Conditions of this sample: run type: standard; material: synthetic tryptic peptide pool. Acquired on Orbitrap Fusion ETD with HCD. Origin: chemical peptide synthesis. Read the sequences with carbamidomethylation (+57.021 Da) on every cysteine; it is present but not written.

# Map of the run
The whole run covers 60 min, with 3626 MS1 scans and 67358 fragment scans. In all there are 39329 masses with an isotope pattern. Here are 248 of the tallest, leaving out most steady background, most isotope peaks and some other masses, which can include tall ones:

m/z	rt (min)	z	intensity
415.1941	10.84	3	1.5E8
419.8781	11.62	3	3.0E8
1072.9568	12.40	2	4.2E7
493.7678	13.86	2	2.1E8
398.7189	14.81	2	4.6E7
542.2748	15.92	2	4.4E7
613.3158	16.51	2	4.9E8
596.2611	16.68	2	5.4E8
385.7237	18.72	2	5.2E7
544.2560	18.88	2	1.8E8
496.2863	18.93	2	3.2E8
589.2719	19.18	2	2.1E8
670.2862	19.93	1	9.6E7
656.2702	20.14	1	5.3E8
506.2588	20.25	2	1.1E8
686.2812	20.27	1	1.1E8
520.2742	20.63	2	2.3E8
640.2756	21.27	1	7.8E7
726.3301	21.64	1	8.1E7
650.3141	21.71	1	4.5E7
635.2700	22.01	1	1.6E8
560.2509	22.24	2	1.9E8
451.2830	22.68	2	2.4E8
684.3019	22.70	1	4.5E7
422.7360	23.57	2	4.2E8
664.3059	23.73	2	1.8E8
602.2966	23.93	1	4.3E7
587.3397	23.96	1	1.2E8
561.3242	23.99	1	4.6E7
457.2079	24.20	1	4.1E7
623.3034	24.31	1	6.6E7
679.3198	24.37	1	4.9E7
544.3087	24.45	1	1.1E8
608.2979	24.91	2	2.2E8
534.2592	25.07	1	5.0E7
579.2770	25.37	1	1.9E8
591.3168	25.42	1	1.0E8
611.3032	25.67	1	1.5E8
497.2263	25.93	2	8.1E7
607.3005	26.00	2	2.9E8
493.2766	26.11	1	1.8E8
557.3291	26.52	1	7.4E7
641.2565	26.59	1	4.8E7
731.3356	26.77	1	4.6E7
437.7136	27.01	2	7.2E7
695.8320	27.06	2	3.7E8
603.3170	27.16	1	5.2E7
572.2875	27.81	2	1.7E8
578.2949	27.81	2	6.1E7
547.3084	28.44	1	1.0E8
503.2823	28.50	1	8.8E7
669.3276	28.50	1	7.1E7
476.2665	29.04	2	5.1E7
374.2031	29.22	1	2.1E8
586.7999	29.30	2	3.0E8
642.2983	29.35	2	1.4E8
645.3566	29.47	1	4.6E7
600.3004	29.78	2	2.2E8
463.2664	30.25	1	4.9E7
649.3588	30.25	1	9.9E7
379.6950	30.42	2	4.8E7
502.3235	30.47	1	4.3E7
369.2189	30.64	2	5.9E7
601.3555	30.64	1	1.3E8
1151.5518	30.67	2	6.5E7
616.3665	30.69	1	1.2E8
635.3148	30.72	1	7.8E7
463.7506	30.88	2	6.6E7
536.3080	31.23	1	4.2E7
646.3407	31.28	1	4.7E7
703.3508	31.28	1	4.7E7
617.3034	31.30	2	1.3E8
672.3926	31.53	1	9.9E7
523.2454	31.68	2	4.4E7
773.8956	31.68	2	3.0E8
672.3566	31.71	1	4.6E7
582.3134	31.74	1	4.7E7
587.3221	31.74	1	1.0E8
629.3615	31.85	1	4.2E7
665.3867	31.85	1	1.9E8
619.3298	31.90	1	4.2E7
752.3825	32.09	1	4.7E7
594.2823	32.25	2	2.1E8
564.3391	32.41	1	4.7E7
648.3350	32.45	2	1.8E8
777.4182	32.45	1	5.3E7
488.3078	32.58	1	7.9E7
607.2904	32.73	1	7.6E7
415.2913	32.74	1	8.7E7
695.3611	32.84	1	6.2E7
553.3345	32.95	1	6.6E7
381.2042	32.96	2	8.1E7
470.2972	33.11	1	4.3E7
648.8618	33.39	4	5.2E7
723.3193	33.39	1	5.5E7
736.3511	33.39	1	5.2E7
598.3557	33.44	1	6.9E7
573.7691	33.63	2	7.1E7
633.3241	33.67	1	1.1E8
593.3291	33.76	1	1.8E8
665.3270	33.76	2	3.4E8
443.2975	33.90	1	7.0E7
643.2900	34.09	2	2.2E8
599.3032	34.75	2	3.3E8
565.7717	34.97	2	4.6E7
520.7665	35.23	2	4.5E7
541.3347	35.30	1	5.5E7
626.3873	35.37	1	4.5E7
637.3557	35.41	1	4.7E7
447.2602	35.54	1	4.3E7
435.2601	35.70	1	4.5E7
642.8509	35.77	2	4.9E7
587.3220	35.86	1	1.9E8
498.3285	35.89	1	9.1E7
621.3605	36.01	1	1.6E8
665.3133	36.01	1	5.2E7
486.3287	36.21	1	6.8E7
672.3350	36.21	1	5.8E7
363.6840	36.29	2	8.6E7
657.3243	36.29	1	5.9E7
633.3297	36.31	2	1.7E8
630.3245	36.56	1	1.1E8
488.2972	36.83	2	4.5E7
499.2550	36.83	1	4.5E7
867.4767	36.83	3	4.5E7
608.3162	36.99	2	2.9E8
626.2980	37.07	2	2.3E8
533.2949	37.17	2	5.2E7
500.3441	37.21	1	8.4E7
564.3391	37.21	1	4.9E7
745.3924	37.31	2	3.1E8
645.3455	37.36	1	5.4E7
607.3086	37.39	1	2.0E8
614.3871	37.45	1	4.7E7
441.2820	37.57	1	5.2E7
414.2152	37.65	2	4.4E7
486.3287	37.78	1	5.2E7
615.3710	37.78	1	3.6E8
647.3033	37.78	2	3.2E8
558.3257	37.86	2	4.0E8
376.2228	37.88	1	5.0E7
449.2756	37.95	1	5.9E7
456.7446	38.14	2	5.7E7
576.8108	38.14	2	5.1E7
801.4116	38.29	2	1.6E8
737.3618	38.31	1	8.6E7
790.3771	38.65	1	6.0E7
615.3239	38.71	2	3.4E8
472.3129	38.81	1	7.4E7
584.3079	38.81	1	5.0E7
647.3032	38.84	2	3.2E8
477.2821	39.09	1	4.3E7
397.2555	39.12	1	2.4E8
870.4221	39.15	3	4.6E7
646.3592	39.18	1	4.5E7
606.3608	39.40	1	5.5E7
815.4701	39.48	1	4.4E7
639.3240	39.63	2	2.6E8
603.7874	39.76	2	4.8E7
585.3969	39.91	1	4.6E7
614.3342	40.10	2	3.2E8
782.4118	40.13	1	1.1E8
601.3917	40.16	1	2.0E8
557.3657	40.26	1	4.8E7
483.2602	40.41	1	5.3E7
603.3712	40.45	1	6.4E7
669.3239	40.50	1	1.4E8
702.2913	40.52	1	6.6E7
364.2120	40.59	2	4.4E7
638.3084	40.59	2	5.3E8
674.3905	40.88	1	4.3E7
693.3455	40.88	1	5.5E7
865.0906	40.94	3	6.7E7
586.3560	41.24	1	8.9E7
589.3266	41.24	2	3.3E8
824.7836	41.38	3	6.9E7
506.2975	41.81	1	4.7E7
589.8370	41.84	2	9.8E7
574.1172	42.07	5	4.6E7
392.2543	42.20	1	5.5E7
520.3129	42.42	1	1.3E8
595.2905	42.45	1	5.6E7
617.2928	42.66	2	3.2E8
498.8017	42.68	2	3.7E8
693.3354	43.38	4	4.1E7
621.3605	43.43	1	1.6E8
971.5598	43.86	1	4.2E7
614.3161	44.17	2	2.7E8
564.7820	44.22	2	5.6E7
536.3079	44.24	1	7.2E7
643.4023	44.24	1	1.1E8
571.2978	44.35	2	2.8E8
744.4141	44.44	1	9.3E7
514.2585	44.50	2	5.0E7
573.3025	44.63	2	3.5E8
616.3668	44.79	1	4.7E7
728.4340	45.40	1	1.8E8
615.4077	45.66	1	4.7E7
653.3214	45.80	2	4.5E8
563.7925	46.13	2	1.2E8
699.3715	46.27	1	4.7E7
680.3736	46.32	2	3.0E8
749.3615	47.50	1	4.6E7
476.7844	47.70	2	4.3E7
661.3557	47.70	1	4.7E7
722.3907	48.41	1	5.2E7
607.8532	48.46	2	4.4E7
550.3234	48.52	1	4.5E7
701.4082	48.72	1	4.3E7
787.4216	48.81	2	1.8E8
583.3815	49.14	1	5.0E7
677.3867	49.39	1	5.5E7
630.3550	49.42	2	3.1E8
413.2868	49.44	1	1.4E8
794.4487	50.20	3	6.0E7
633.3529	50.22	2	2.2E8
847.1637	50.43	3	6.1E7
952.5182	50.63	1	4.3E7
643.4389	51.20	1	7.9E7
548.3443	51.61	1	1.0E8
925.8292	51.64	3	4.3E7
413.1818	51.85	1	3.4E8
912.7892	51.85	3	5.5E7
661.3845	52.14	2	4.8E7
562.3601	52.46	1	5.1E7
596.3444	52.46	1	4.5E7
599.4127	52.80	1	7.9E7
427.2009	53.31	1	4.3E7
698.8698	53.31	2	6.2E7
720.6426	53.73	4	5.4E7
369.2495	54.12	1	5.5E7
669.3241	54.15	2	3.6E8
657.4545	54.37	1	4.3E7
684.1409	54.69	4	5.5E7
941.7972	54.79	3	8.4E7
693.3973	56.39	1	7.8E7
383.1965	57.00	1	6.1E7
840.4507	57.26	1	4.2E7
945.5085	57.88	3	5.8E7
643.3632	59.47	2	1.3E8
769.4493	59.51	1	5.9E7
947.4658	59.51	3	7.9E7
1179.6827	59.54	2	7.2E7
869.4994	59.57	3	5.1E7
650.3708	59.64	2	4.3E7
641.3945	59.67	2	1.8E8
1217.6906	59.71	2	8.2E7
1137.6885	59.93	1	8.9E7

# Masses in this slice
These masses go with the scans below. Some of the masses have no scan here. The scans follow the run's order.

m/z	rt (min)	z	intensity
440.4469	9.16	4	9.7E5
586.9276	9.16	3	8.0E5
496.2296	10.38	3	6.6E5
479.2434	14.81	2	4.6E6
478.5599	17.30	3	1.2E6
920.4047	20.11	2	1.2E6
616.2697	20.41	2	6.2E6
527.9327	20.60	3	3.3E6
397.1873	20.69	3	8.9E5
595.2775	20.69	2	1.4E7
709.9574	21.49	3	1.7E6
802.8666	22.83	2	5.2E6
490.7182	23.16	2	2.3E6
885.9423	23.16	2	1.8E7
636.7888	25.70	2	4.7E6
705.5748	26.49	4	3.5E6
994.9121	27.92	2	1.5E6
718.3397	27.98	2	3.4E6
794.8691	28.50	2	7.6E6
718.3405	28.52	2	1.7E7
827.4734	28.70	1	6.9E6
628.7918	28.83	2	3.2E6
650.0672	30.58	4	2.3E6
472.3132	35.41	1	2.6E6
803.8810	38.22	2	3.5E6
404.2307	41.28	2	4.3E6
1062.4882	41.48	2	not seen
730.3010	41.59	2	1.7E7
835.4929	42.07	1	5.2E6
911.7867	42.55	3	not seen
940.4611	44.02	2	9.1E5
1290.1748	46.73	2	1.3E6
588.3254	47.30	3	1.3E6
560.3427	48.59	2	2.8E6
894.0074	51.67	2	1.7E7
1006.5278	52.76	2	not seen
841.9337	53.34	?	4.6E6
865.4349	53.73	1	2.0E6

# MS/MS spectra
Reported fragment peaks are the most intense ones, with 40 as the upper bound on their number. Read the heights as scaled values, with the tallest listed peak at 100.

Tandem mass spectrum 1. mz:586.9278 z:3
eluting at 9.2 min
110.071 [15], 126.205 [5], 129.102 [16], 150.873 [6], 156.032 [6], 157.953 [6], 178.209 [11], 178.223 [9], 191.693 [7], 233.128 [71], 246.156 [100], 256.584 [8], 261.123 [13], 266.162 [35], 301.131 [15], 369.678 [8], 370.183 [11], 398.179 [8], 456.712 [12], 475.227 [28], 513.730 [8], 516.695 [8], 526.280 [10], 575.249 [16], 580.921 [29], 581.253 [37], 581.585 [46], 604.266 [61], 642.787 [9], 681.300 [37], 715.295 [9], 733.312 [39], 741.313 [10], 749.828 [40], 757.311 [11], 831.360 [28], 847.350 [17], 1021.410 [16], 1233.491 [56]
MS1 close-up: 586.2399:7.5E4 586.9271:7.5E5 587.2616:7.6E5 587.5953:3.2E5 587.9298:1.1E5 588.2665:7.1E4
Fragment annotation: 110.071 -> imm H, 233.128 -> a2, 246.156 -> y2, 261.123 -> b2, 266.162 -> internal-HK, 301.131 -> internal-YH, 369.678 -> b6²⁺, 370.183 -> a3, 398.179 -> b3, 456.712 -> b8²⁺, 475.227 -> y4, 513.730 -> b9²⁺, 526.280 -> b4, 580.921 -> parent-H2O³⁺, 581.253 -> parent-NH3³⁺, 581.585 -> parent-NH3³⁺ isotope, 604.266 -> y5, 642.787 -> b11²⁺, 681.300 -> y12²⁺, 715.295 -> y6-H2O, 733.312 -> y6, 741.313 -> y13-NH3²⁺, 749.828 -> y13²⁺, 757.311 -> b13²⁺, 831.360 -> y14²⁺, 847.350 -> y7, 1021.410 -> y9, 1233.491 -> y11
Matches:
1. PYHKPDSSNEENDAR, 99%

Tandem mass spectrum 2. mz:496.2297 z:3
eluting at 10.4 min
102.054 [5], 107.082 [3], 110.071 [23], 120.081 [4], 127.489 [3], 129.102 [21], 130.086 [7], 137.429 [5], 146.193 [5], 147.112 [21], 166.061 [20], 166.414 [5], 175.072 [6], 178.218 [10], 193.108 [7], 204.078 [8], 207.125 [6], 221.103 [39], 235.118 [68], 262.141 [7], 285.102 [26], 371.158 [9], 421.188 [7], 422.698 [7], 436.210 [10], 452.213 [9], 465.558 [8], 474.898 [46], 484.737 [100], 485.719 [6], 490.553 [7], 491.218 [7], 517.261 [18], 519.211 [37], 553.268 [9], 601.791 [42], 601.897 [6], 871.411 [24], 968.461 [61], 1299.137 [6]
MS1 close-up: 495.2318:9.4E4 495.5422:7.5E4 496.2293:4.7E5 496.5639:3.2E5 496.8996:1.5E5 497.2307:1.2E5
Fragment annotation: 102.054 -> imm E, 110.071 -> imm H, 129.102 -> y1-H2O, 130.086 -> y1-NH3, 147.112 -> y1, 207.125 -> internal-HP-CO, 221.103 -> b2-CH4SO, 235.118 -> internal-HP, 262.141 -> y2, 285.102 -> b2, 371.158 -> internal-PSAD, 421.188 -> b7²⁺, 436.210 -> y8²⁺, 452.213 -> internal-PPQE, 474.898 -> parent-CH4SO³⁺, 484.737 -> y9²⁺, 485.719 -> b8²⁺, 490.553 -> parent-NH3³⁺, 491.218 -> a4, 517.261 -> y5, 519.211 -> b4, 553.268 -> y10²⁺, 601.791 -> y11²⁺, 871.411 -> y8, 968.461 -> y9
Matches:
1. M[+15.9949]HPHPPQEPSADK, 99%

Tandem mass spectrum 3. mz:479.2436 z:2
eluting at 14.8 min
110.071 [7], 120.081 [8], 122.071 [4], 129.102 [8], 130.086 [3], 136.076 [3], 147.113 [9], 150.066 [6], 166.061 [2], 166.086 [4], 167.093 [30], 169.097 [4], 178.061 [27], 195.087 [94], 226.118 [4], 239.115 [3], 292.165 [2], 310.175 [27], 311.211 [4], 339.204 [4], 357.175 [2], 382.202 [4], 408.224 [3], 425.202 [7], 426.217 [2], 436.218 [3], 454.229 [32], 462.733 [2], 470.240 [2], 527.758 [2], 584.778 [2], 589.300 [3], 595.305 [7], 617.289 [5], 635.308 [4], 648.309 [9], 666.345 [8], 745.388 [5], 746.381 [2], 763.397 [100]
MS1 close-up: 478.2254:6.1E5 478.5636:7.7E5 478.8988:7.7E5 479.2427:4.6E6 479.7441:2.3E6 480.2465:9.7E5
Fragment annotation: 110.071 -> imm H, 129.102 -> y1-H2O, 130.086 -> y1-NH3, 136.076 -> imm Y, 147.113 -> y1, 167.093 -> a2, 169.097 -> internal-PA, 195.087 -> b2, 226.118 -> internal-PAG, 292.165 -> y2-H2O, 310.175 -> y2, 339.204 -> internal-PAGI, 357.175 -> internal-AGID, 382.202 -> y7²⁺, 425.202 -> y3, 454.229 -> internal-PAGID, 470.240 -> parent-H2O²⁺, 595.305 -> y5, 617.289 -> internal-PAGIDY, 648.309 -> b7, 666.345 -> y6, 745.388 -> y7-H2O, 746.381 -> y7-H2O isotope, 763.397 -> y7
Matches:
1. GHPAGIDYK, 99%

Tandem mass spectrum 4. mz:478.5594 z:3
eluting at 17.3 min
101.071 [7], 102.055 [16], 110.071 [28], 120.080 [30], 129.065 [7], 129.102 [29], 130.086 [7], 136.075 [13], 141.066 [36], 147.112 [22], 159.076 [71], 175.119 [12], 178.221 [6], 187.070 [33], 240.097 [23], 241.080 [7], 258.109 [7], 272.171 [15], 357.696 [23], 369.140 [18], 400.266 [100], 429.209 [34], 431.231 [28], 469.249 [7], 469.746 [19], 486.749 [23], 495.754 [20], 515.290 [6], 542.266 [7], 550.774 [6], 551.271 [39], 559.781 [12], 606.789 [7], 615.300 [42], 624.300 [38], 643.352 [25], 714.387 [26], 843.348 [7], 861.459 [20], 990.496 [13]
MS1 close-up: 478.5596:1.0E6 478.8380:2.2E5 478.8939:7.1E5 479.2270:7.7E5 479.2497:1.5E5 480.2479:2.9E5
Fragment annotation: 101.071 -> imm Q, 102.055 -> imm E, 120.080 -> imm F, 129.102 -> y1-H2O, 130.086 -> y1-NH3, 147.112 -> y1, 159.076 -> a2, 187.070 -> b2, 240.097 -> internal-EQ-H2O, 258.109 -> internal-EQ, 357.696 -> y6²⁺, 400.266 -> y3, 431.231 -> y7²⁺, 486.749 -> y8-H2O²⁺, 495.754 -> y8²⁺, 515.290 -> y4, 550.774 -> y9-H2O²⁺, 551.271 -> y9-NH3²⁺, 559.781 -> y9²⁺, 615.300 -> y10-H2O²⁺, 624.300 -> y10²⁺, 643.352 -> y5, 714.387 -> y6, 861.459 -> y7, 990.496 -> y8
Matches:
1. GEEQEFAQDPRK, 99%

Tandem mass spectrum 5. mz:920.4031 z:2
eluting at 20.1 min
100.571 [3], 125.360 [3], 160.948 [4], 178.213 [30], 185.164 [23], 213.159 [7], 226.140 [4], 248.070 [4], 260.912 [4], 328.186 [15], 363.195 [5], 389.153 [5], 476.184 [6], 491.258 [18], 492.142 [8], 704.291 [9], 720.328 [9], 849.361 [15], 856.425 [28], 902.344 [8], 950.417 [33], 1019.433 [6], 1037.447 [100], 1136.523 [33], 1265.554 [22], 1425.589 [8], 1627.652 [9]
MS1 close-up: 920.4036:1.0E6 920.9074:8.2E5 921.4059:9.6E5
Fragment annotation: 185.164 -> a2, 213.159 -> b2, 248.070 -> internal-SC, 328.186 -> b3, 363.195 -> y3, 389.153 -> internal-CEV, 476.184 -> internal-LDSC, 491.258 -> y4, 492.142 -> internal-DSCE, 704.291 -> b6, 720.328 -> y6, 849.361 -> y7, 950.417 -> y8, 1019.433 -> y9-H2O, 1037.447 -> y9, 1136.523 -> y10, 1265.554 -> y11, 1425.589 -> y12, 1627.652 -> y14
Matches:
1. VLDSCEVSTENDQSTR, 99%

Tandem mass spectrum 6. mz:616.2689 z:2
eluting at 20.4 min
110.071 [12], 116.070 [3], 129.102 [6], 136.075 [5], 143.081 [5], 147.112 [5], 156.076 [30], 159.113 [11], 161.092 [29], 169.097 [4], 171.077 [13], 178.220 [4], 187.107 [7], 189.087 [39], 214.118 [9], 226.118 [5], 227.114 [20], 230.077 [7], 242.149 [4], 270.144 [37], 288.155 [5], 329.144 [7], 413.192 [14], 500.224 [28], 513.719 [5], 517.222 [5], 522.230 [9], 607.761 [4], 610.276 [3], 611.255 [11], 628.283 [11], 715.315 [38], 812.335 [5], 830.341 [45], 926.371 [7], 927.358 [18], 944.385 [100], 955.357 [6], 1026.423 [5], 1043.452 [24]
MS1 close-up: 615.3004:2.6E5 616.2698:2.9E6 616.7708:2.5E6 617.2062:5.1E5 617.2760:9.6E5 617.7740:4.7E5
Fragment annotation: 110.071 -> imm H, 156.076 -> y1, 159.113 -> internal-SV-CO, 161.092 -> a2, 169.097 -> internal-SV-H2O, 171.077 -> b2-H2O, 187.107 -> internal-SV, 189.087 -> b2, 214.118 -> internal-VN, 227.114 -> y2, 230.077 -> internal-ND, 270.144 -> b3-H2O, 288.155 -> b3, 329.144 -> internal-VND, 413.192 -> y3, 500.224 -> y4, 513.719 -> y9-NH3²⁺, 517.222 -> b5, 522.230 -> y9²⁺, 607.761 -> parent-NH3²⁺, 610.276 -> y5-H2O, 611.255 -> y5-NH3, 628.283 -> y5, 715.315 -> y6, 812.335 -> y7-H2O, 830.341 -> y7, 926.371 -> y8-H2O, 927.358 -> y8-NH3, 944.385 -> y8, 1026.423 -> y9-NH3, 1043.452 -> y9
Matches:
1. TSVNDSQSWAH, 99%

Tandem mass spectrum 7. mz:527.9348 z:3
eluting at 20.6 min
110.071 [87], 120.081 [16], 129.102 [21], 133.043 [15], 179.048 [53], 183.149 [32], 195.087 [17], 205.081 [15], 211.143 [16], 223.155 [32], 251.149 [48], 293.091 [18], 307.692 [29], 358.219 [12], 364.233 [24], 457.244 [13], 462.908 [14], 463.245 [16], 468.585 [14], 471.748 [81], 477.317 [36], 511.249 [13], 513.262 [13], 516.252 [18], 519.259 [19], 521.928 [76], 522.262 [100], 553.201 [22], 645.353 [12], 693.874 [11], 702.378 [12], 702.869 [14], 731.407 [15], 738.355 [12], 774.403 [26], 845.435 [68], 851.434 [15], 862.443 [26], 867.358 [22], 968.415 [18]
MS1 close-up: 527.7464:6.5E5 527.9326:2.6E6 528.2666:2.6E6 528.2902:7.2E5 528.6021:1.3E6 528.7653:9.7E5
Fragment annotation: 110.071 -> imm H, 133.043 -> imm C(cam), 179.048 -> y1, 223.155 -> a2, 251.149 -> b2, 293.091 -> y2, 307.692 -> b5²⁺, 358.219 -> b6²⁺, 364.233 -> b3, 477.317 -> b4, 521.928 -> parent-H2O³⁺, 522.262 -> parent-NH3³⁺, 553.201 -> y4, 645.353 -> b11²⁺, 702.378 -> b12²⁺, 702.869 -> b12²⁺ isotope, 867.358 -> y7, 968.415 -> y8
Matches:
1. HLIIHTGEKPYNC, 99%

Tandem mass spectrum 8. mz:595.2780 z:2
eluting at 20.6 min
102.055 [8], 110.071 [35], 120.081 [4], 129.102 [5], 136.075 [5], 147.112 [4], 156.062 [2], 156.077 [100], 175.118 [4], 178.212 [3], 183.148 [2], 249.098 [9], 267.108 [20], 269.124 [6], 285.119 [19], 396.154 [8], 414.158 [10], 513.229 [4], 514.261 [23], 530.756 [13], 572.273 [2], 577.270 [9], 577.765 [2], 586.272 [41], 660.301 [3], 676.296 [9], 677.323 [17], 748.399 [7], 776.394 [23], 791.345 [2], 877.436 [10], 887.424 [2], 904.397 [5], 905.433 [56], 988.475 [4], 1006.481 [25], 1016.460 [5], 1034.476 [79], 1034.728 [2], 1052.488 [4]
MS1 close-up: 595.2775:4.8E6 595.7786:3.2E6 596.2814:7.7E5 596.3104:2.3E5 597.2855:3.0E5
Fragment annotation: 102.055 -> a1, 110.071 -> imm H, 136.075 -> imm Y, 156.077 -> y1, 267.108 -> y2-H2O, 269.124 -> b2-NH3, 285.119 -> y2, 396.154 -> y3-H2O, 414.158 -> y3, 513.229 -> y4, 514.261 -> b4, 530.756 -> y8²⁺, 586.272 -> parent-H2O²⁺, 660.301 -> b5-NH3, 676.296 -> y5, 677.323 -> b5, 748.399 -> a6, 776.394 -> b6, 877.436 -> a7, 887.424 -> b7-H2O, 904.397 -> y7, 905.433 -> b7, 1006.481 -> a8, 1016.460 -> b8-H2O, 1034.476 -> b8
Matches:
1. ERLDYVEEH, 99%

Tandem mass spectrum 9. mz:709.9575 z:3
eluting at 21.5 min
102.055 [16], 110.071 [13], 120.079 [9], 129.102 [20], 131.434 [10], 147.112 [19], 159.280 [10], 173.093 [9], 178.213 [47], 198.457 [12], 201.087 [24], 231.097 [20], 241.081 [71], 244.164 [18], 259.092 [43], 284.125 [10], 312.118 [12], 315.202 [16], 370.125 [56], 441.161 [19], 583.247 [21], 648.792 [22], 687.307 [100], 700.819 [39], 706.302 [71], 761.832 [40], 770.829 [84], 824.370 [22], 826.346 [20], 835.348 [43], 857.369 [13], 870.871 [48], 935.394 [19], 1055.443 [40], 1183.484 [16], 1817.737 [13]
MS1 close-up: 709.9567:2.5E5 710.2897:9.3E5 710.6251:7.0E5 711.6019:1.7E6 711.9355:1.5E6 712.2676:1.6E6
Fragment annotation: 102.055 -> a1, 110.071 -> imm H, 129.102 -> y1-H2O, 147.112 -> y1, 173.093 -> internal-EA-CO, 201.087 -> internal-EA, 231.097 -> a2, 241.081 -> b2-H2O, 244.164 -> y2, 259.092 -> b2, 284.125 -> internal-DAP, 315.202 -> y3, 370.125 -> b3-H2O, 441.161 -> b4-H2O, 583.247 -> y10-H2O²⁺, 648.792 -> y11²⁺, 687.307 -> y6, 706.302 -> y12²⁺, 761.832 -> y13-H2O²⁺, 770.829 -> y13²⁺, 824.370 -> y7, 826.346 -> y14-H2O²⁺, 835.348 -> y14²⁺, 870.871 -> y15²⁺, 935.394 -> y16²⁺, 1055.443 -> y9, 1183.484 -> y10
Matches:
1. EEEAEEDLQCAHPCDAPK, 99%

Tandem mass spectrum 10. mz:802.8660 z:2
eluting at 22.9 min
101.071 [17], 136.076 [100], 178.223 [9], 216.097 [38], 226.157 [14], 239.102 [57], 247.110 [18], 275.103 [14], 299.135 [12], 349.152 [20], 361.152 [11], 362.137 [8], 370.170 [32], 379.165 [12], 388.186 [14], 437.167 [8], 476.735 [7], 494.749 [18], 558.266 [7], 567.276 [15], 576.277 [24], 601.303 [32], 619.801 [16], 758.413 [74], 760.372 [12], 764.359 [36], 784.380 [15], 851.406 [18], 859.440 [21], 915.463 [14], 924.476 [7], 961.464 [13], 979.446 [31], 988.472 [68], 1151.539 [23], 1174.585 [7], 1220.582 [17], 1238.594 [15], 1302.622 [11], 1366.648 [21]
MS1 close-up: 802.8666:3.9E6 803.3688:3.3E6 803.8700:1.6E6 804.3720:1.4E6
Fragment annotation: 101.071 -> imm Q, 136.076 -> imm Y, 216.097 -> internal-SQ, 226.157 -> internal-PK, 239.102 -> y2, 247.110 -> internal-M[+15.9949]V, 299.135 -> b4-H2O, 349.152 -> y3-H2O, 361.152 -> internal-YSQ-H2O, 370.170 -> b5-H2O, 379.165 -> internal-YSQ, 388.186 -> b5, 437.167 -> y4-NH3, 494.749 -> b10²⁺, 567.276 -> b11-H2O²⁺, 576.277 -> b11²⁺, 601.303 -> internal-PKM[+15.9949]VE, 619.801 -> b12²⁺, 760.372 -> b8, 859.440 -> b9, 924.476 -> b10-CH4SO, 988.472 -> b10, 1151.539 -> b11, 1174.585 -> b12-CH4SO, 1220.582 -> b12-H2O, 1238.594 -> b12, 1366.648 -> b13
Matches:
1. GTTGAPKM[+15.9949]VEYSQYG, 99%

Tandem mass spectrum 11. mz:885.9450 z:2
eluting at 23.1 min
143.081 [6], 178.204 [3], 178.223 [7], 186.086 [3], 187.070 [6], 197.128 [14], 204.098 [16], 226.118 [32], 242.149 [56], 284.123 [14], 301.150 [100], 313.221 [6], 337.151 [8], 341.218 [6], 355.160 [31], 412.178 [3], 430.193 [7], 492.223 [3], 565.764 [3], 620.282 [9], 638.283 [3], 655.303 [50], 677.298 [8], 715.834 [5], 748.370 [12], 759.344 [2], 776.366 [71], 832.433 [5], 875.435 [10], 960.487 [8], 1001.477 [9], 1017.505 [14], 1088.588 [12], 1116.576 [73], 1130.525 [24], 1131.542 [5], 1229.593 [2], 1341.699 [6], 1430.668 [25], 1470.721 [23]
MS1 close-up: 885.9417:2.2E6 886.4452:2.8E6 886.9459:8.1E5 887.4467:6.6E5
Fragment annotation: 143.081 -> b2, 186.086 -> y2-H2O, 187.070 -> y2-NH3, 197.128 -> internal-VP, 204.098 -> y2, 226.118 -> internal-PQ, 242.149 -> b3, 284.123 -> y3-NH3, 301.150 -> y3, 313.221 -> a4, 337.151 -> internal-PQE-H2O, 341.218 -> b4, 355.160 -> internal-PQE, 412.178 -> y4-H2O, 430.193 -> y4, 492.223 -> internal-PQEH, 620.282 -> internal-PQEHQ, 655.303 -> y6, 677.298 -> internal-PQEHQG, 715.834 -> y13²⁺, 832.433 -> b8, 960.487 -> b9, 1017.505 -> b10, 1088.588 -> a11, 1116.576 -> b11, 1341.699 -> b13, 1430.668 -> y13, 1470.721 -> b14
Matches:
1. AAVVPQEHQGVPQEPQG, 99%

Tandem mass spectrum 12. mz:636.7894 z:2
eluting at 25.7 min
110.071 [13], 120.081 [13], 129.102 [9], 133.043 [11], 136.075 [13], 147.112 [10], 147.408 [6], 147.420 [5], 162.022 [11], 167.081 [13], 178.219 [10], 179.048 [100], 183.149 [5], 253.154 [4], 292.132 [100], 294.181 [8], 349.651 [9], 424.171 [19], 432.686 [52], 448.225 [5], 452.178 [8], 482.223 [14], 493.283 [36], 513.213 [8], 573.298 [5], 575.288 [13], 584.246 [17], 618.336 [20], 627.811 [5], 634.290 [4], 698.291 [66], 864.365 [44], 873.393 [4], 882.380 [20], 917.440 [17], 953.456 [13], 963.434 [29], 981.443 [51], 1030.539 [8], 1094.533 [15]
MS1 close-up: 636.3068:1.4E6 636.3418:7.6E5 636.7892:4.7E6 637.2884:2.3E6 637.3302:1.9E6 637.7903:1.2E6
Fragment annotation: 110.071 -> imm H, 133.043 -> imm C(cam), 179.048 -> y1, 292.132 -> y2, 349.651 -> b6²⁺, 432.686 -> b8-H2O²⁺, 482.223 -> b9-H2O²⁺, 513.213 -> b4, 575.288 -> y5, 584.246 -> b5, 634.290 -> b6-CH4SO, 698.291 -> b6, 864.365 -> b8-H2O, 882.380 -> b8, 917.440 -> b9-CH4SO, 953.456 -> a9, 963.434 -> b9-H2O, 981.443 -> b9, 1030.539 -> b10-CH4SO, 1094.533 -> b10
Matches:
1. HEM[+15.9949]VANPSVLC, 50%
2. HEM[+15.9949]VANPSVIC, 50%
The sequence fits with Ile and with Leu.

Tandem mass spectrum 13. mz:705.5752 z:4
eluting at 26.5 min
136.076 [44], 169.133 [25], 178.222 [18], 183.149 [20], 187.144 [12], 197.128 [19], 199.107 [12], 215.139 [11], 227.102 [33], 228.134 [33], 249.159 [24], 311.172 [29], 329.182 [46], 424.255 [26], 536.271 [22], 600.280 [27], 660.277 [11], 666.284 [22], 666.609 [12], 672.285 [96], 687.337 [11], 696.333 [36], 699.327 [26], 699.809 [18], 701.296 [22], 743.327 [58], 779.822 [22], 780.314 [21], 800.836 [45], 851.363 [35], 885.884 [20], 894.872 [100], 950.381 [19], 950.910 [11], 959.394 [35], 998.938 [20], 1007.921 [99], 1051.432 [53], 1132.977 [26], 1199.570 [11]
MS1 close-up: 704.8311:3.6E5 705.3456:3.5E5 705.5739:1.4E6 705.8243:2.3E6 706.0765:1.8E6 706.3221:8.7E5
Fragment annotation: 136.076 -> imm Y, 187.144 -> internal-TI-CO, 197.128 -> internal-TI-H2O, 199.107 -> internal-PE-CO, 215.139 -> internal-TI, 227.102 -> internal-PE, 228.134 -> b2, 311.172 -> b3-H2O, 329.182 -> b3, 424.255 -> b4-H2O, 672.285 -> y18³⁺, 699.809 -> y12²⁺, 701.296 -> y19³⁺, 743.327 -> y13²⁺, 800.836 -> y14²⁺, 851.363 -> y15²⁺, 885.884 -> y16-H2O²⁺, 894.872 -> y16²⁺, 950.381 -> y17-H2O²⁺, 959.394 -> y17²⁺, 1007.921 -> y18²⁺, 1051.432 -> y19²⁺, 1132.977 -> y20²⁺
Matches:
1. LNTIIYSPESTDSGNTHQTHMEESK, 90%

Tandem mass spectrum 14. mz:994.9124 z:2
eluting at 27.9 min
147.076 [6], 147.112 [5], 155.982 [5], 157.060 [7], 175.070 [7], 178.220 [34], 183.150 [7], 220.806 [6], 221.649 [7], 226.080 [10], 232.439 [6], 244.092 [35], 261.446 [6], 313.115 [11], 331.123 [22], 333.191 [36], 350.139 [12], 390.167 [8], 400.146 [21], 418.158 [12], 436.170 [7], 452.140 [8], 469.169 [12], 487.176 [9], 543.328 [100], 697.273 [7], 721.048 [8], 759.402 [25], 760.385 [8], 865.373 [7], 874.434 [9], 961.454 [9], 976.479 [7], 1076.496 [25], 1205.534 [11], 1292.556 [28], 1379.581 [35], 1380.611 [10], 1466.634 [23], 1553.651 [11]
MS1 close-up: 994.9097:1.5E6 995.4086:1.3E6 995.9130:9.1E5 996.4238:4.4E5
Fragment annotation: 147.076 -> a2, 147.112 -> y1, 157.060 -> b2-H2O, 175.070 -> b2, 244.092 -> b3-H2O, 331.123 -> b4-H2O, 333.191 -> y2, 418.158 -> b5-H2O, 436.170 -> b5, 543.328 -> y4, 697.273 -> b8, 759.402 -> y6, 874.434 -> y7, 961.454 -> y8, 1076.496 -> y9, 1205.534 -> y10, 1292.556 -> y11, 1379.581 -> y12, 1466.634 -> y13, 1553.651 -> y14
Matches:
1. SSSSSSSSSEDSDSEPLWK, 99%

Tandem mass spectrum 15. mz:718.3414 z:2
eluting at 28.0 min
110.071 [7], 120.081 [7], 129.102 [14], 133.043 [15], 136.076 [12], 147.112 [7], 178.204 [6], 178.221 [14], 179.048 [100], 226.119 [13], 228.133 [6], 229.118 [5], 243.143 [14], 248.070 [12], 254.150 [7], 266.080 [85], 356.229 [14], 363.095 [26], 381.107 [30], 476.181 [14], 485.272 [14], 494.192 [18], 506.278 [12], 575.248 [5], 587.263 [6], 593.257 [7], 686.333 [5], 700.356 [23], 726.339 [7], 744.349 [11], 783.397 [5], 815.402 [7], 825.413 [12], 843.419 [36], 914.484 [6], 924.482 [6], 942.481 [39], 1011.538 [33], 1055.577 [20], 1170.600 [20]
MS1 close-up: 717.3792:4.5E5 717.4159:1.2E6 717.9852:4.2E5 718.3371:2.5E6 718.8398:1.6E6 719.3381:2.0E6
Fragment annotation: 133.043 -> imm C(cam), 179.048 -> y1, 226.119 -> b2-NH3, 229.118 -> internal-LD, 243.143 -> b2, 248.070 -> y2-H2O, 266.080 -> y2, 356.229 -> b3, 363.095 -> y3-H2O, 381.107 -> y3, 476.181 -> y4-H2O, 485.272 -> b4, 494.192 -> y4, 575.248 -> y5-H2O, 593.257 -> y5, 726.339 -> b7-H2O, 744.349 -> b7, 825.413 -> b8-H2O, 843.419 -> b8, 914.484 -> a9, 924.482 -> b9-H2O, 942.481 -> b9, 1055.577 -> b10, 1170.600 -> b11
Matches:
1. NKIEDGSVVLDSC, 99%

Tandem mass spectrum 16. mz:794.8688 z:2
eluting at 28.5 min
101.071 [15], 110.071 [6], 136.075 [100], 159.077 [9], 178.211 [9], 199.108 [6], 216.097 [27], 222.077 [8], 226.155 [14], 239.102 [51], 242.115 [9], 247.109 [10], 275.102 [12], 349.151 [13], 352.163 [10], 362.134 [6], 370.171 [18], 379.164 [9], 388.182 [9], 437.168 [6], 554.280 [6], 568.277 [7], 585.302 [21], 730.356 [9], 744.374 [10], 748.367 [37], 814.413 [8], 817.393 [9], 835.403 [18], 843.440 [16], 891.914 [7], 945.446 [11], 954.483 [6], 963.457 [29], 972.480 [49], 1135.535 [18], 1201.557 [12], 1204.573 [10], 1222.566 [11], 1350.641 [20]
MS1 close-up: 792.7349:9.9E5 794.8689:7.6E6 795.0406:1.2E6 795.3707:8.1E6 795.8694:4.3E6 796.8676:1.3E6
Relative to scan 10, the neutral mass is about 15.99 Da lighter. Shared peaks include scan 10's b5 and y2. Shifted by that mass, divided by the ion's charge: scan 10's b8 to 744.374, b9 to 843.440, b10 to 972.480, b11 to 1135.535, b11²⁺ to 568.277.
Fragment annotation: 101.071 -> imm Q, 136.075 -> imm Y, 159.077 -> b2, 216.097 -> internal-SQ, 226.155 -> internal-PK, 239.102 -> y2, 242.115 -> b3-H2O, 349.151 -> y3-H2O, 370.171 -> b5-H2O, 379.164 -> internal-YSQ, 388.182 -> b5, 437.168 -> y4-NH3, 568.277 -> b11²⁺, 585.302 -> internal-PKMVE, 744.374 -> b8, 748.367 -> internal-PKMVEY, 843.440 -> b9, 954.483 -> b10-H2O, 972.480 -> b10, 1135.535 -> b11, 1201.557 -> y10, 1204.573 -> b12-H2O, 1222.566 -> b12, 1350.641 -> b13
Matches:
1. GTTGAPKMVEYSQYG, 99%

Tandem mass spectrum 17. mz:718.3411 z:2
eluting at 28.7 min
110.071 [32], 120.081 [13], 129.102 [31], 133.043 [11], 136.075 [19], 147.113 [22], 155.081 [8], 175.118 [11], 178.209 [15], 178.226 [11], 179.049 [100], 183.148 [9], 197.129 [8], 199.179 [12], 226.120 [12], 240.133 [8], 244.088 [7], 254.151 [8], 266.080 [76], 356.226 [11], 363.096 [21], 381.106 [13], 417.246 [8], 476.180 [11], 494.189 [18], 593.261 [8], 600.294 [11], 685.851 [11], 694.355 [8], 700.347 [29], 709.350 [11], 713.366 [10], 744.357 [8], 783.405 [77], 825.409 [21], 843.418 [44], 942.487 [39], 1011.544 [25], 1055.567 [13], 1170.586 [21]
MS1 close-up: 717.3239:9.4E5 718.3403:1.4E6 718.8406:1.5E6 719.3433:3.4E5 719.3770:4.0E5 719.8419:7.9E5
Same precursor as scan 15. The peaks in common include scan 15's b9, b10, b11, y1, y2, y3, y4 and y5.
Fragment annotation: 133.043 -> imm C(cam), 179.049 -> y1, 226.120 -> b2-NH3, 266.080 -> y2, 356.226 -> b3, 363.096 -> y3-H2O, 381.106 -> y3, 476.180 -> y4-H2O, 494.189 -> y4, 593.261 -> y5, 600.294 -> b5, 744.357 -> b7, 825.409 -> b8-H2O, 843.418 -> b8, 942.487 -> b9, 1055.567 -> b10, 1170.586 -> b11
Matches:
1. NKIEDGSVVLDSC, 99%

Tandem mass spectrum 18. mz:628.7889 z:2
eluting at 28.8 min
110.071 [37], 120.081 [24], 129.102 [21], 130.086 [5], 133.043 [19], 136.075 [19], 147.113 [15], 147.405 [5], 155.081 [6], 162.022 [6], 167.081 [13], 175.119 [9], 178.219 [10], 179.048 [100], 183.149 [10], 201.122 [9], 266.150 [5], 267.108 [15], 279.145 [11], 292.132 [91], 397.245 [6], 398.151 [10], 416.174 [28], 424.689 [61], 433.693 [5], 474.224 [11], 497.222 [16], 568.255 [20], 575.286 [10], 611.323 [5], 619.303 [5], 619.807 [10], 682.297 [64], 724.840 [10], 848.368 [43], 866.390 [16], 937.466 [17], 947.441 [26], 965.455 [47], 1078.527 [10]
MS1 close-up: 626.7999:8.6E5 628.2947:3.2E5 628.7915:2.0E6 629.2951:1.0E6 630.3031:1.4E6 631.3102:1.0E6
Fragment annotation: 110.071 -> imm H, 133.043 -> imm C(cam), 179.048 -> y1, 267.108 -> b2, 292.132 -> y2, 397.245 -> internal-PSVL, 398.151 -> b3, 424.689 -> b8-H2O²⁺, 433.693 -> b8²⁺, 474.224 -> b9-H2O²⁺, 497.222 -> b4, 568.255 -> b5, 575.286 -> y5, 682.297 -> b6, 848.368 -> b8-H2O, 866.390 -> b8, 937.466 -> a9, 947.441 -> b9-H2O, 965.455 -> b9, 1078.527 -> b10
Matches:
1. HEMVANPSVLC, 50%
2. HEMVANPSVIC, 50%
The sequence fits with Ile and with Leu.

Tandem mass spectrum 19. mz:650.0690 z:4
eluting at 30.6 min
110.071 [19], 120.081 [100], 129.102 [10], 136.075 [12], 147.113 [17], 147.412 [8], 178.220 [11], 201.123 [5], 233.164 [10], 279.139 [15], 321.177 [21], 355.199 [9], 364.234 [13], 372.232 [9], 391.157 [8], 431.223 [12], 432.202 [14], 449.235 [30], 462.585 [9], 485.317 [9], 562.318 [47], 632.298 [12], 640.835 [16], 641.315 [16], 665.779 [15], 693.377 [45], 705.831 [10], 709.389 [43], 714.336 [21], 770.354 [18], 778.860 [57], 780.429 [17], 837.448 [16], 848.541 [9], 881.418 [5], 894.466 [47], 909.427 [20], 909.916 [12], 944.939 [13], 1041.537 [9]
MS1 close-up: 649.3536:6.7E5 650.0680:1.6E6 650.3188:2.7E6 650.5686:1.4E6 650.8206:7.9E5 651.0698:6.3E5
Fragment annotation: 110.071 -> imm H, 120.081 -> imm F, 129.102 -> y1-H2O, 136.075 -> imm Y, 147.113 -> y1, 321.177 -> y3, 355.199 -> y6²⁺, 364.234 -> b3, 391.157 -> internal-NEF, 431.223 -> y4-H2O, 449.235 -> y4, 562.318 -> y5, 705.831 -> b12-NH3²⁺, 709.389 -> y6, 714.336 -> b12²⁺, 770.354 -> b13-NH3²⁺, 778.860 -> b13²⁺, 780.429 -> y7, 837.448 -> y8, 894.466 -> y9, 909.427 -> b16²⁺, 909.916 -> y16²⁺, 944.939 -> b17²⁺, 1041.537 -> y10
Matches:
1. IIHTGEKPYNCNEFGGAFIQSSK, 99%

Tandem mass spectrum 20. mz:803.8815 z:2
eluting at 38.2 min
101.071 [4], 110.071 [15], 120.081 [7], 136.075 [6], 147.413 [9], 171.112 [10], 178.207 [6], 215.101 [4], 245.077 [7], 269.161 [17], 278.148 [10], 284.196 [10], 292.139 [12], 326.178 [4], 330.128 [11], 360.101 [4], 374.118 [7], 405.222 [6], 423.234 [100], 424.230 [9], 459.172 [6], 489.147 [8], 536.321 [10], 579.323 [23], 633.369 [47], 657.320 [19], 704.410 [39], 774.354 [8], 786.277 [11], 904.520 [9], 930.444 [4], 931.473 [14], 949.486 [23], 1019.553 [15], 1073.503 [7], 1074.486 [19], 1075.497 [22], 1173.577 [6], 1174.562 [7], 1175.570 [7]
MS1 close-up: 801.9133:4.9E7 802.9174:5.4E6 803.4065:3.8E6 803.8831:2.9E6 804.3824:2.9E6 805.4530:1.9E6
Fragment annotation: 110.071 -> imm H, 171.112 -> internal-VA, 215.101 -> b2, 245.077 -> internal-DE, 269.161 -> y2, 292.139 -> internal-PGH, 326.178 -> y3, 330.128 -> b3, 360.101 -> internal-DDE, 374.118 -> internal-DEE, 405.222 -> y4-H2O, 423.234 -> y4, 424.230 -> y4 isotope, 459.172 -> b4, 489.147 -> internal-DDEE, 536.321 -> y5, 633.369 -> y6, 704.410 -> y7, 786.277 -> b7-H2O, 904.520 -> y9, 1019.553 -> y10
Matches:
1. VDDEEDTVAPLPGHL, 99%

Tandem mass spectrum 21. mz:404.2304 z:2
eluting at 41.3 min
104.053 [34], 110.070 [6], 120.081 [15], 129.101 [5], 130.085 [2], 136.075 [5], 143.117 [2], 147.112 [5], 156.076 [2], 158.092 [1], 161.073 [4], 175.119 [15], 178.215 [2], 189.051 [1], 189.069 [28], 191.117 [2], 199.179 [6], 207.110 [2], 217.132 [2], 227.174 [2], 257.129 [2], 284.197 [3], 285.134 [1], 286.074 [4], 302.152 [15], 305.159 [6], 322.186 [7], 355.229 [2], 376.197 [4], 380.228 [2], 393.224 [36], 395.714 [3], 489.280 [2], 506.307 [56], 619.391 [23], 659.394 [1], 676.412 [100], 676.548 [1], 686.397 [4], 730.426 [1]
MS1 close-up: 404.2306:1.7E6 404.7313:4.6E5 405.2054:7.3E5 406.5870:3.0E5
Fragment annotation: 104.053 -> imm M, 120.081 -> imm F, 158.092 -> y1-NH3, 161.073 -> a2, 175.119 -> y1, 189.069 -> b2, 199.179 -> internal-LL-CO, 227.174 -> internal-LL, 284.197 -> internal-GLL, 302.152 -> b3, 305.159 -> y2-NH3, 322.186 -> y2, 355.229 -> internal-GLLA, 376.197 -> y3-NH3, 393.224 -> y3, 395.714 -> parent-NH3²⁺, 489.280 -> y4-NH3, 506.307 -> y4, 619.391 -> y5, 676.412 -> y6
Matches:
1. MGLLAFR, 99%

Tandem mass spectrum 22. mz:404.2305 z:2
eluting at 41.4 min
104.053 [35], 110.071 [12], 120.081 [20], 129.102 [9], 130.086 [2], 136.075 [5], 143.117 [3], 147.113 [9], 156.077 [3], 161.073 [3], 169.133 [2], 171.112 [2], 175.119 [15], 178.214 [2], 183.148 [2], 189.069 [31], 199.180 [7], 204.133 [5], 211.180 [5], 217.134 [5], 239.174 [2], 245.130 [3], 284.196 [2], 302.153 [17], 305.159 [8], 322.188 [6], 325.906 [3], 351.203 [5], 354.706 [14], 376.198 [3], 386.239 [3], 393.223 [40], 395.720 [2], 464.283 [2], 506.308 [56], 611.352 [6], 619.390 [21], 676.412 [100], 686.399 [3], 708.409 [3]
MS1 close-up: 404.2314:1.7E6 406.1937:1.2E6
The same precursor as scan 21 and at about the same time. The peaks in common include scan 21's b2, b3, y1, y2, y3, y4, y5 and y6.
Fragment annotation: 104.053 -> imm M, 120.081 -> imm F, 143.117 -> internal-GL-CO, 161.073 -> a2, 171.112 -> internal-GL, 175.119 -> y1, 189.069 -> b2, 284.196 -> internal-GLL, 302.153 -> b3, 305.159 -> y2-NH3, 322.188 -> y2, 376.198 -> y3-NH3, 393.223 -> y3, 395.720 -> parent-NH3²⁺, 506.308 -> y4, 619.390 -> y5, 676.412 -> y6
Matches:
1. MGLLAFR, 99%

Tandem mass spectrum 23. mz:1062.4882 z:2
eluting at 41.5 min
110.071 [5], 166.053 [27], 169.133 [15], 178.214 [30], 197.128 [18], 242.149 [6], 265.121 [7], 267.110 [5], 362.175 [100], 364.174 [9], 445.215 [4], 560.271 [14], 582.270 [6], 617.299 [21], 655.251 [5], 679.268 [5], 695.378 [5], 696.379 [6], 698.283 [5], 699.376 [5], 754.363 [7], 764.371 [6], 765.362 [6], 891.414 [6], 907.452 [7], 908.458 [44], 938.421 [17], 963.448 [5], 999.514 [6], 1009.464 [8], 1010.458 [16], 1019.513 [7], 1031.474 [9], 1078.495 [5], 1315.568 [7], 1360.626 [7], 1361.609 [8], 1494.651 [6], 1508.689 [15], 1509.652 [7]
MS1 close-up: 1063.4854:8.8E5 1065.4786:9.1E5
Fragment annotation: 110.071 -> imm H, 166.053 -> y1, 169.133 -> internal-PV-CO, 197.128 -> internal-PV, 242.149 -> internal-LQ, 265.121 -> y2, 267.110 -> b2, 362.175 -> y3, 445.215 -> y4-H2O, 560.271 -> y5, 582.270 -> b5, 617.299 -> y6, 679.268 -> b6-H2O, 754.363 -> b13²⁺, 764.371 -> y7, 938.421 -> b8, 1009.464 -> b9, 1010.458 -> y9-H2O, 1078.495 -> b10-H2O, 1360.626 -> b12, 1361.609 -> b12 isotope
Matches:
1. HESLDDLQASTYFGPTPVM[+15.9949], 99%

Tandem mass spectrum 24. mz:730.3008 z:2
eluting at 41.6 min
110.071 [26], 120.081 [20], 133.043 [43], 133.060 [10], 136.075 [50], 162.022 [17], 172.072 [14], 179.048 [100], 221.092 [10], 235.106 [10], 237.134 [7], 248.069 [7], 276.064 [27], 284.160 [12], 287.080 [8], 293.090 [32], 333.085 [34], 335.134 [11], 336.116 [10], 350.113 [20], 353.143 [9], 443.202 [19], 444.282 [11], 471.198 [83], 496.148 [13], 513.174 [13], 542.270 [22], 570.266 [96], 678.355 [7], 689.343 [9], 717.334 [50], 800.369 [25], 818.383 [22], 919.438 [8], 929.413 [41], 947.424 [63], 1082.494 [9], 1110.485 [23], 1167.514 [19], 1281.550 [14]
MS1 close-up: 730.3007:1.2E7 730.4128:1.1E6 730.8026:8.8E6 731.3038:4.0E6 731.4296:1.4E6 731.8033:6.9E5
Fragment annotation: 110.071 -> imm H, 120.081 -> imm F, 133.043 -> imm C(cam), 136.075 -> imm Y, 172.072 -> internal-GN, 179.048 -> y1, 221.092 -> internal-YG, 235.106 -> a2, 237.134 -> internal-HV, 276.064 -> y2-NH3, 293.090 -> y2, 333.085 -> y3-NH3, 335.134 -> internal-YGN, 350.113 -> y3, 443.202 -> a4, 471.198 -> b4, 496.148 -> y4-NH3, 513.174 -> y4, 542.270 -> a5, 570.266 -> b5, 689.343 -> a6, 717.334 -> b6, 800.369 -> b7-H2O, 818.383 -> b7, 919.438 -> a8, 929.413 -> b8-H2O, 947.424 -> b8, 1082.494 -> a9, 1110.485 -> b9, 1167.514 -> b10, 1281.550 -> b11
Matches:
1. DFAHVFTEYGNC, 99%

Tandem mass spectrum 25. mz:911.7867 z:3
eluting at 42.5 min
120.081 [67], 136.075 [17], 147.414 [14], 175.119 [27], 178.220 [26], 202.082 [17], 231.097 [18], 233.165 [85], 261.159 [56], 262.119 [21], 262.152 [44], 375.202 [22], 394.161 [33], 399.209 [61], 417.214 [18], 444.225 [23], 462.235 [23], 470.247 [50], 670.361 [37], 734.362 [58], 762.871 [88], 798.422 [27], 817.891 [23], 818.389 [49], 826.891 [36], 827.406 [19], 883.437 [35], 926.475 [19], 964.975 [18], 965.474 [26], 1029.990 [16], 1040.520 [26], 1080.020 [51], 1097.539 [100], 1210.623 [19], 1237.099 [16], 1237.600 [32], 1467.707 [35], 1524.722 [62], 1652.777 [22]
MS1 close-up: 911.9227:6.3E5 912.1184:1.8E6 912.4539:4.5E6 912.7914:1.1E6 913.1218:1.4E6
Fragment annotation: 120.081 -> imm F, 136.075 -> imm Y, 175.119 -> y1, 202.082 -> internal-NS, 231.097 -> internal-TE, 233.165 -> a2, 261.159 -> b2, 262.119 -> internal-FN, 262.152 -> y2, 375.202 -> b3, 394.161 -> internal-TEY, 399.209 -> y3, 444.225 -> b4-H2O, 462.235 -> b4, 470.247 -> y4, 670.361 -> y6, 734.362 -> y13²⁺, 762.871 -> y14²⁺, 798.422 -> y7, 817.891 -> y15-H2O²⁺, 818.389 -> y15-NH3²⁺, 826.891 -> y15²⁺, 827.406 -> y15²⁺ isotope, 883.437 -> y16²⁺, 926.475 -> y8, 964.975 -> y17²⁺, 965.474 -> y17²⁺ isotope, 1040.520 -> y9, 1080.020 -> y19²⁺, 1097.539 -> y10, 1210.623 -> y11, 1237.099 -> y22²⁺, 1237.600 -> y22²⁺ isotope, 1467.707 -> y13, 1524.722 -> y14, 1652.777 -> y15
Matches:
1. IFNSLTEYIQGPCIGNQQSLAHSR, 99%

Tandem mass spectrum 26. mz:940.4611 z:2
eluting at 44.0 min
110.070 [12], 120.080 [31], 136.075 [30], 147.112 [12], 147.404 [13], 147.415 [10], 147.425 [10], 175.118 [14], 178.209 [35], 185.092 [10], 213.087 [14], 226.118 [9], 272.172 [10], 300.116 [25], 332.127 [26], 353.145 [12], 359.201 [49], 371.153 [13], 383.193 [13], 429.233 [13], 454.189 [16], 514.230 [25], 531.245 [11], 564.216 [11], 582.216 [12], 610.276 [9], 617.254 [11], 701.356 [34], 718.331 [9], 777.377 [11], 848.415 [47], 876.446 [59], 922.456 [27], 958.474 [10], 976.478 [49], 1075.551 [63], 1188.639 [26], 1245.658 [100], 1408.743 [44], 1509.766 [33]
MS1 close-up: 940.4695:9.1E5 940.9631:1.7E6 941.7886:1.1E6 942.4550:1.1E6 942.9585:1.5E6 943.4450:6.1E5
Fragment annotation: 120.080 -> imm F, 136.075 -> imm Y, 175.118 -> y1, 185.092 -> a2, 213.087 -> b2, 272.172 -> y2, 300.116 -> b3, 353.145 -> b4-H2O, 359.201 -> y3, 371.153 -> b4, 454.189 -> b5-H2O, 514.230 -> y5-NH3, 531.245 -> y5, 617.254 -> b6-H2O, 701.356 -> y7, 848.415 -> y8, 958.474 -> y9-H2O, 976.478 -> y9, 1075.551 -> y10, 1188.639 -> y11, 1245.658 -> y12, 1408.743 -> y13, 1509.766 -> y14
Matches:
1. PDSATYGLVQFGLGDSPR, 99%

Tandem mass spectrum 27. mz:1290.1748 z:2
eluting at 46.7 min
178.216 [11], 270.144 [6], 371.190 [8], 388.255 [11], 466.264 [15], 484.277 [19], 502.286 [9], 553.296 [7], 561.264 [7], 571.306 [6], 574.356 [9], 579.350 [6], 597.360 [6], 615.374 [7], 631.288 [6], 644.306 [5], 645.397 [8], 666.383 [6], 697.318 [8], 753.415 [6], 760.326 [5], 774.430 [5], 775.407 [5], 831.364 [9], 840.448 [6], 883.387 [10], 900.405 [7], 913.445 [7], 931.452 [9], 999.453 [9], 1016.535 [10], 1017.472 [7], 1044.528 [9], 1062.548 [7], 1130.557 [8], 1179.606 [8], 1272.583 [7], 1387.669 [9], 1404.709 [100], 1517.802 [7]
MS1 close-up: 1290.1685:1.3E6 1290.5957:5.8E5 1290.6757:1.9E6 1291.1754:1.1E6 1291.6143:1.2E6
Fragment annotation: 270.144 -> b3-H2O, 388.255 -> y3, 484.277 -> b5-H2O, 502.286 -> b5, 574.356 -> y5, 597.360 -> b6-H2O, 615.374 -> b6, 631.288 -> internal-PQYNQ, 645.397 -> y6, 760.326 -> internal-PQYNQE, 774.430 -> y7, 931.452 -> b9-H2O, 1016.535 -> y9, 1044.528 -> b10-H2O, 1062.548 -> b10, 1179.606 -> y10, 1387.669 -> y12-NH3, 1404.709 -> y12, 1517.802 -> y13
Matches:
1. ISSLTLSSCLIPQYNQEASVLQK, 90%

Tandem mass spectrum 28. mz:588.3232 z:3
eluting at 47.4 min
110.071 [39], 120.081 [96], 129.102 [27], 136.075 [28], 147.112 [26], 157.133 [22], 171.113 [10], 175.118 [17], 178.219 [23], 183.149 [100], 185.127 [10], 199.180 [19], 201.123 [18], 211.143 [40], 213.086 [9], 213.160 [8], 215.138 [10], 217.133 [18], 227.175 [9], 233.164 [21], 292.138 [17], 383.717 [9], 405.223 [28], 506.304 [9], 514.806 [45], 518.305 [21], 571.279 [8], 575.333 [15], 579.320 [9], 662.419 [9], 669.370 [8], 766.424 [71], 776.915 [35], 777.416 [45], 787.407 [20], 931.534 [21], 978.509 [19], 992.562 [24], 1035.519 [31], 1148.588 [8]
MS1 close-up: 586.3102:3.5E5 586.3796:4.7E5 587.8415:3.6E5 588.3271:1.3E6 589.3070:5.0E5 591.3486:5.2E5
Fragment annotation: 110.071 -> imm H, 120.081 -> imm F, 136.075 -> imm Y, 157.133 -> internal-AL-CO, 171.113 -> internal-LG, 175.118 -> y1, 183.149 -> a2, 185.127 -> internal-AL, 199.180 -> internal-LL-CO, 211.143 -> b2, 213.086 -> internal-PD, 227.175 -> internal-LL, 292.138 -> internal-PGH, 383.717 -> y6²⁺, 405.223 -> internal-LPGH, 506.304 -> y4, 518.305 -> internal-PGHLL, 575.333 -> internal-PGHLLG, 669.370 -> y5, 766.424 -> y6, 776.915 -> y14²⁺, 777.416 -> y14²⁺ isotope, 978.509 -> y8, 1035.519 -> y9, 1148.588 -> y10
Matches:
1. PLPGHLLGPDPYALFR, 90%

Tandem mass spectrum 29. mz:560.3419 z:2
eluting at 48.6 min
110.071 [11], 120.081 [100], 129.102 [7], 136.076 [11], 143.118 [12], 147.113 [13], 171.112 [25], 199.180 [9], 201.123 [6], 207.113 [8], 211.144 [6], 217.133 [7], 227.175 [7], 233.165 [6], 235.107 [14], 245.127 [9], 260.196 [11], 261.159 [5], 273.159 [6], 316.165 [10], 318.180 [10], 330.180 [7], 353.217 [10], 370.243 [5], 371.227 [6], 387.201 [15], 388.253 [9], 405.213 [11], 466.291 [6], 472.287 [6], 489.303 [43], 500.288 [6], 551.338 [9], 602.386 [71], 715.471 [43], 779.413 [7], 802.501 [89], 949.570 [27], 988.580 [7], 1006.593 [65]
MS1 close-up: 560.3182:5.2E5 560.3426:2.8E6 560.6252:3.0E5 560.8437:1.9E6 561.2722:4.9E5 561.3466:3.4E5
Fragment annotation: 120.081 -> imm F, 129.102 -> y1-H2O, 143.118 -> a2, 147.113 -> y1, 171.112 -> b2, 199.180 -> internal-IL-CO, 201.123 -> internal-SI, 207.113 -> internal-FS-CO, 227.175 -> internal-IL, 235.107 -> internal-FS, 260.196 -> y2, 318.180 -> b3, 370.243 -> y3-H2O, 371.227 -> y3-NH3, 387.201 -> b4-H2O, 388.253 -> y3, 405.213 -> b4, 489.303 -> y4, 500.288 -> b5-H2O, 551.338 -> parent-H2O²⁺, 602.386 -> y5, 715.471 -> y6, 802.501 -> y7, 949.570 -> y8, 988.580 -> y9-H2O, 1006.593 -> y9
Matches:
1. LGFSILTQLK, 99%

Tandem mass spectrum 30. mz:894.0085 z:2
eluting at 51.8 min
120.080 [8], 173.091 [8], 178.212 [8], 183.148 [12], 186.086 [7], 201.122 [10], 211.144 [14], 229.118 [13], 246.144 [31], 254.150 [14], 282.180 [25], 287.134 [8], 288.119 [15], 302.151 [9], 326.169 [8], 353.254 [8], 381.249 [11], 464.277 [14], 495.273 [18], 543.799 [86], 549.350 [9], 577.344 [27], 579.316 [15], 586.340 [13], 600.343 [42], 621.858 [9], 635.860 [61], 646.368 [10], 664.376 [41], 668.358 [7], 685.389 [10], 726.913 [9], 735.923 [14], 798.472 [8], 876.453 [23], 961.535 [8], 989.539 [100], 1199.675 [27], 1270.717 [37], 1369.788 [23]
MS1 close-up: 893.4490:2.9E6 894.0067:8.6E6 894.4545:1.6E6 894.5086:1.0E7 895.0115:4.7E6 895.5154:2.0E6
Fragment annotation: 173.091 -> internal-TA, 183.148 -> internal-LP-CO, 186.086 -> internal-AN, 201.122 -> internal-LS, 211.144 -> internal-LP, 229.118 -> y2-NH3, 246.144 -> y2, 282.180 -> internal-PLA, 287.134 -> internal-TAN, 326.169 -> internal-PDL, 381.249 -> internal-PLAV, 495.273 -> b9²⁺, 543.799 -> b10²⁺, 549.350 -> a5, 577.344 -> b5, 600.343 -> b11²⁺, 635.860 -> b12²⁺, 646.368 -> b6-H2O, 664.376 -> b6, 685.389 -> b13²⁺, 726.913 -> b14-H2O²⁺, 735.923 -> b14²⁺, 798.472 -> y8, 876.453 -> b8, 961.535 -> a9, 989.539 -> b9, 1199.675 -> b11, 1270.717 -> b12, 1369.788 -> b13
Matches:
1. VLNHLSPDLPLAVTANL, 99%

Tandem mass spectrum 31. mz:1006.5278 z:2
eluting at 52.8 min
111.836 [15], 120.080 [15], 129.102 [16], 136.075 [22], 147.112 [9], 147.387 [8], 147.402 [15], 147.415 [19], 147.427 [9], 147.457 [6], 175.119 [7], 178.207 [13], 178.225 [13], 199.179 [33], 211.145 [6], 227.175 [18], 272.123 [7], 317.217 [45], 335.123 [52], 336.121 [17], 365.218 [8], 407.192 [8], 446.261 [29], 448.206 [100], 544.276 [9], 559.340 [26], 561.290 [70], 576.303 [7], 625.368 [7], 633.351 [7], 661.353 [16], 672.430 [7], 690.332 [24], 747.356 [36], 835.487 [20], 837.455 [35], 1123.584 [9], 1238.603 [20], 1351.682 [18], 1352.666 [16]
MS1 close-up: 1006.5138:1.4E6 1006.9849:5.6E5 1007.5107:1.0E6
Fragment annotation: 120.080 -> imm F, 129.102 -> y1-H2O, 136.075 -> imm Y, 147.112 -> y1, 199.179 -> a2, 227.175 -> b2, 272.123 -> internal-DGV, 336.121 -> internal-YDG, 365.218 -> y3, 544.276 -> b5-H2O, 625.368 -> y5, 633.351 -> a6, 661.353 -> b6, 837.455 -> y7, 1123.584 -> y10, 1238.603 -> y11, 1351.682 -> y12, 1352.666 -> y12 isotope
Matches:
1. LIYDGVIDNTAPDFLAFK, 90%

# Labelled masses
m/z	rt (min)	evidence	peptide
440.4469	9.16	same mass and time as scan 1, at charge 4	PYHKPDSSNEENDAR
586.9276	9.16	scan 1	PYHKPDSSNEENDAR
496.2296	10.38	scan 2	M[+15.9949]HPHPPQEPSADK
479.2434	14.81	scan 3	GHPAGIDYK
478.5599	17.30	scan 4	GEEQEFAQDPRK
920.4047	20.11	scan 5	VLDSCEVSTENDQSTR
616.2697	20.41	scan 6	TSVNDSQSWAH
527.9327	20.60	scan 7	HLIIHTGEKPYNC
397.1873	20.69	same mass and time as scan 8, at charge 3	ERLDYVEEH
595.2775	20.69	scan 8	ERLDYVEEH
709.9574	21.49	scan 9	EEEAEEDLQCAHPCDAPK
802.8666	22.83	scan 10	GTTGAPKM[+15.9949]VEYSQYG
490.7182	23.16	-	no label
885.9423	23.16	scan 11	AAVVPQEHQGVPQEPQG
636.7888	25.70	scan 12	HEM[+15.9949]VANPSVLC (I or L uncertain)
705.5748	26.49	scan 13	LNTIIYSPESTDSGNTHQTHMEESK
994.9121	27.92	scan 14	SSSSSSSSSEDSDSEPLWK
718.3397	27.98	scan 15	NKIEDGSVVLDSC
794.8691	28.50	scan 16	GTTGAPKMVEYSQYG
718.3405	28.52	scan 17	NKIEDGSVVLDSC
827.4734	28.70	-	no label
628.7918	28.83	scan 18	HEMVANPSVLC (I or L uncertain)
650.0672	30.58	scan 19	IIHTGEKPYNCNEFGGAFIQSSK
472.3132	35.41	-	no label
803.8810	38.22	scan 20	VDDEEDTVAPLPGHL
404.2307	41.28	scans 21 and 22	MGLLAFR
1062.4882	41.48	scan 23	HESLDDLQASTYFGPTPVM[+15.9949]
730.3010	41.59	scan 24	DFAHVFTEYGNC
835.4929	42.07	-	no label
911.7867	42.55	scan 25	IFNSLTEYIQGPCIGNQQSLAHSR
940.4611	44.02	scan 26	PDSATYGLVQFGLGDSPR
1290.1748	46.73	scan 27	ISSLTLSSCLIPQYNQEASVLQK
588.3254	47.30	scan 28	PLPGHLLGPDPYALFR
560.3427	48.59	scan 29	LGFSILTQLK
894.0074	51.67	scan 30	VLNHLSPDLPLAVTANL
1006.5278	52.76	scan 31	LIYDGVIDNTAPDFLAFK
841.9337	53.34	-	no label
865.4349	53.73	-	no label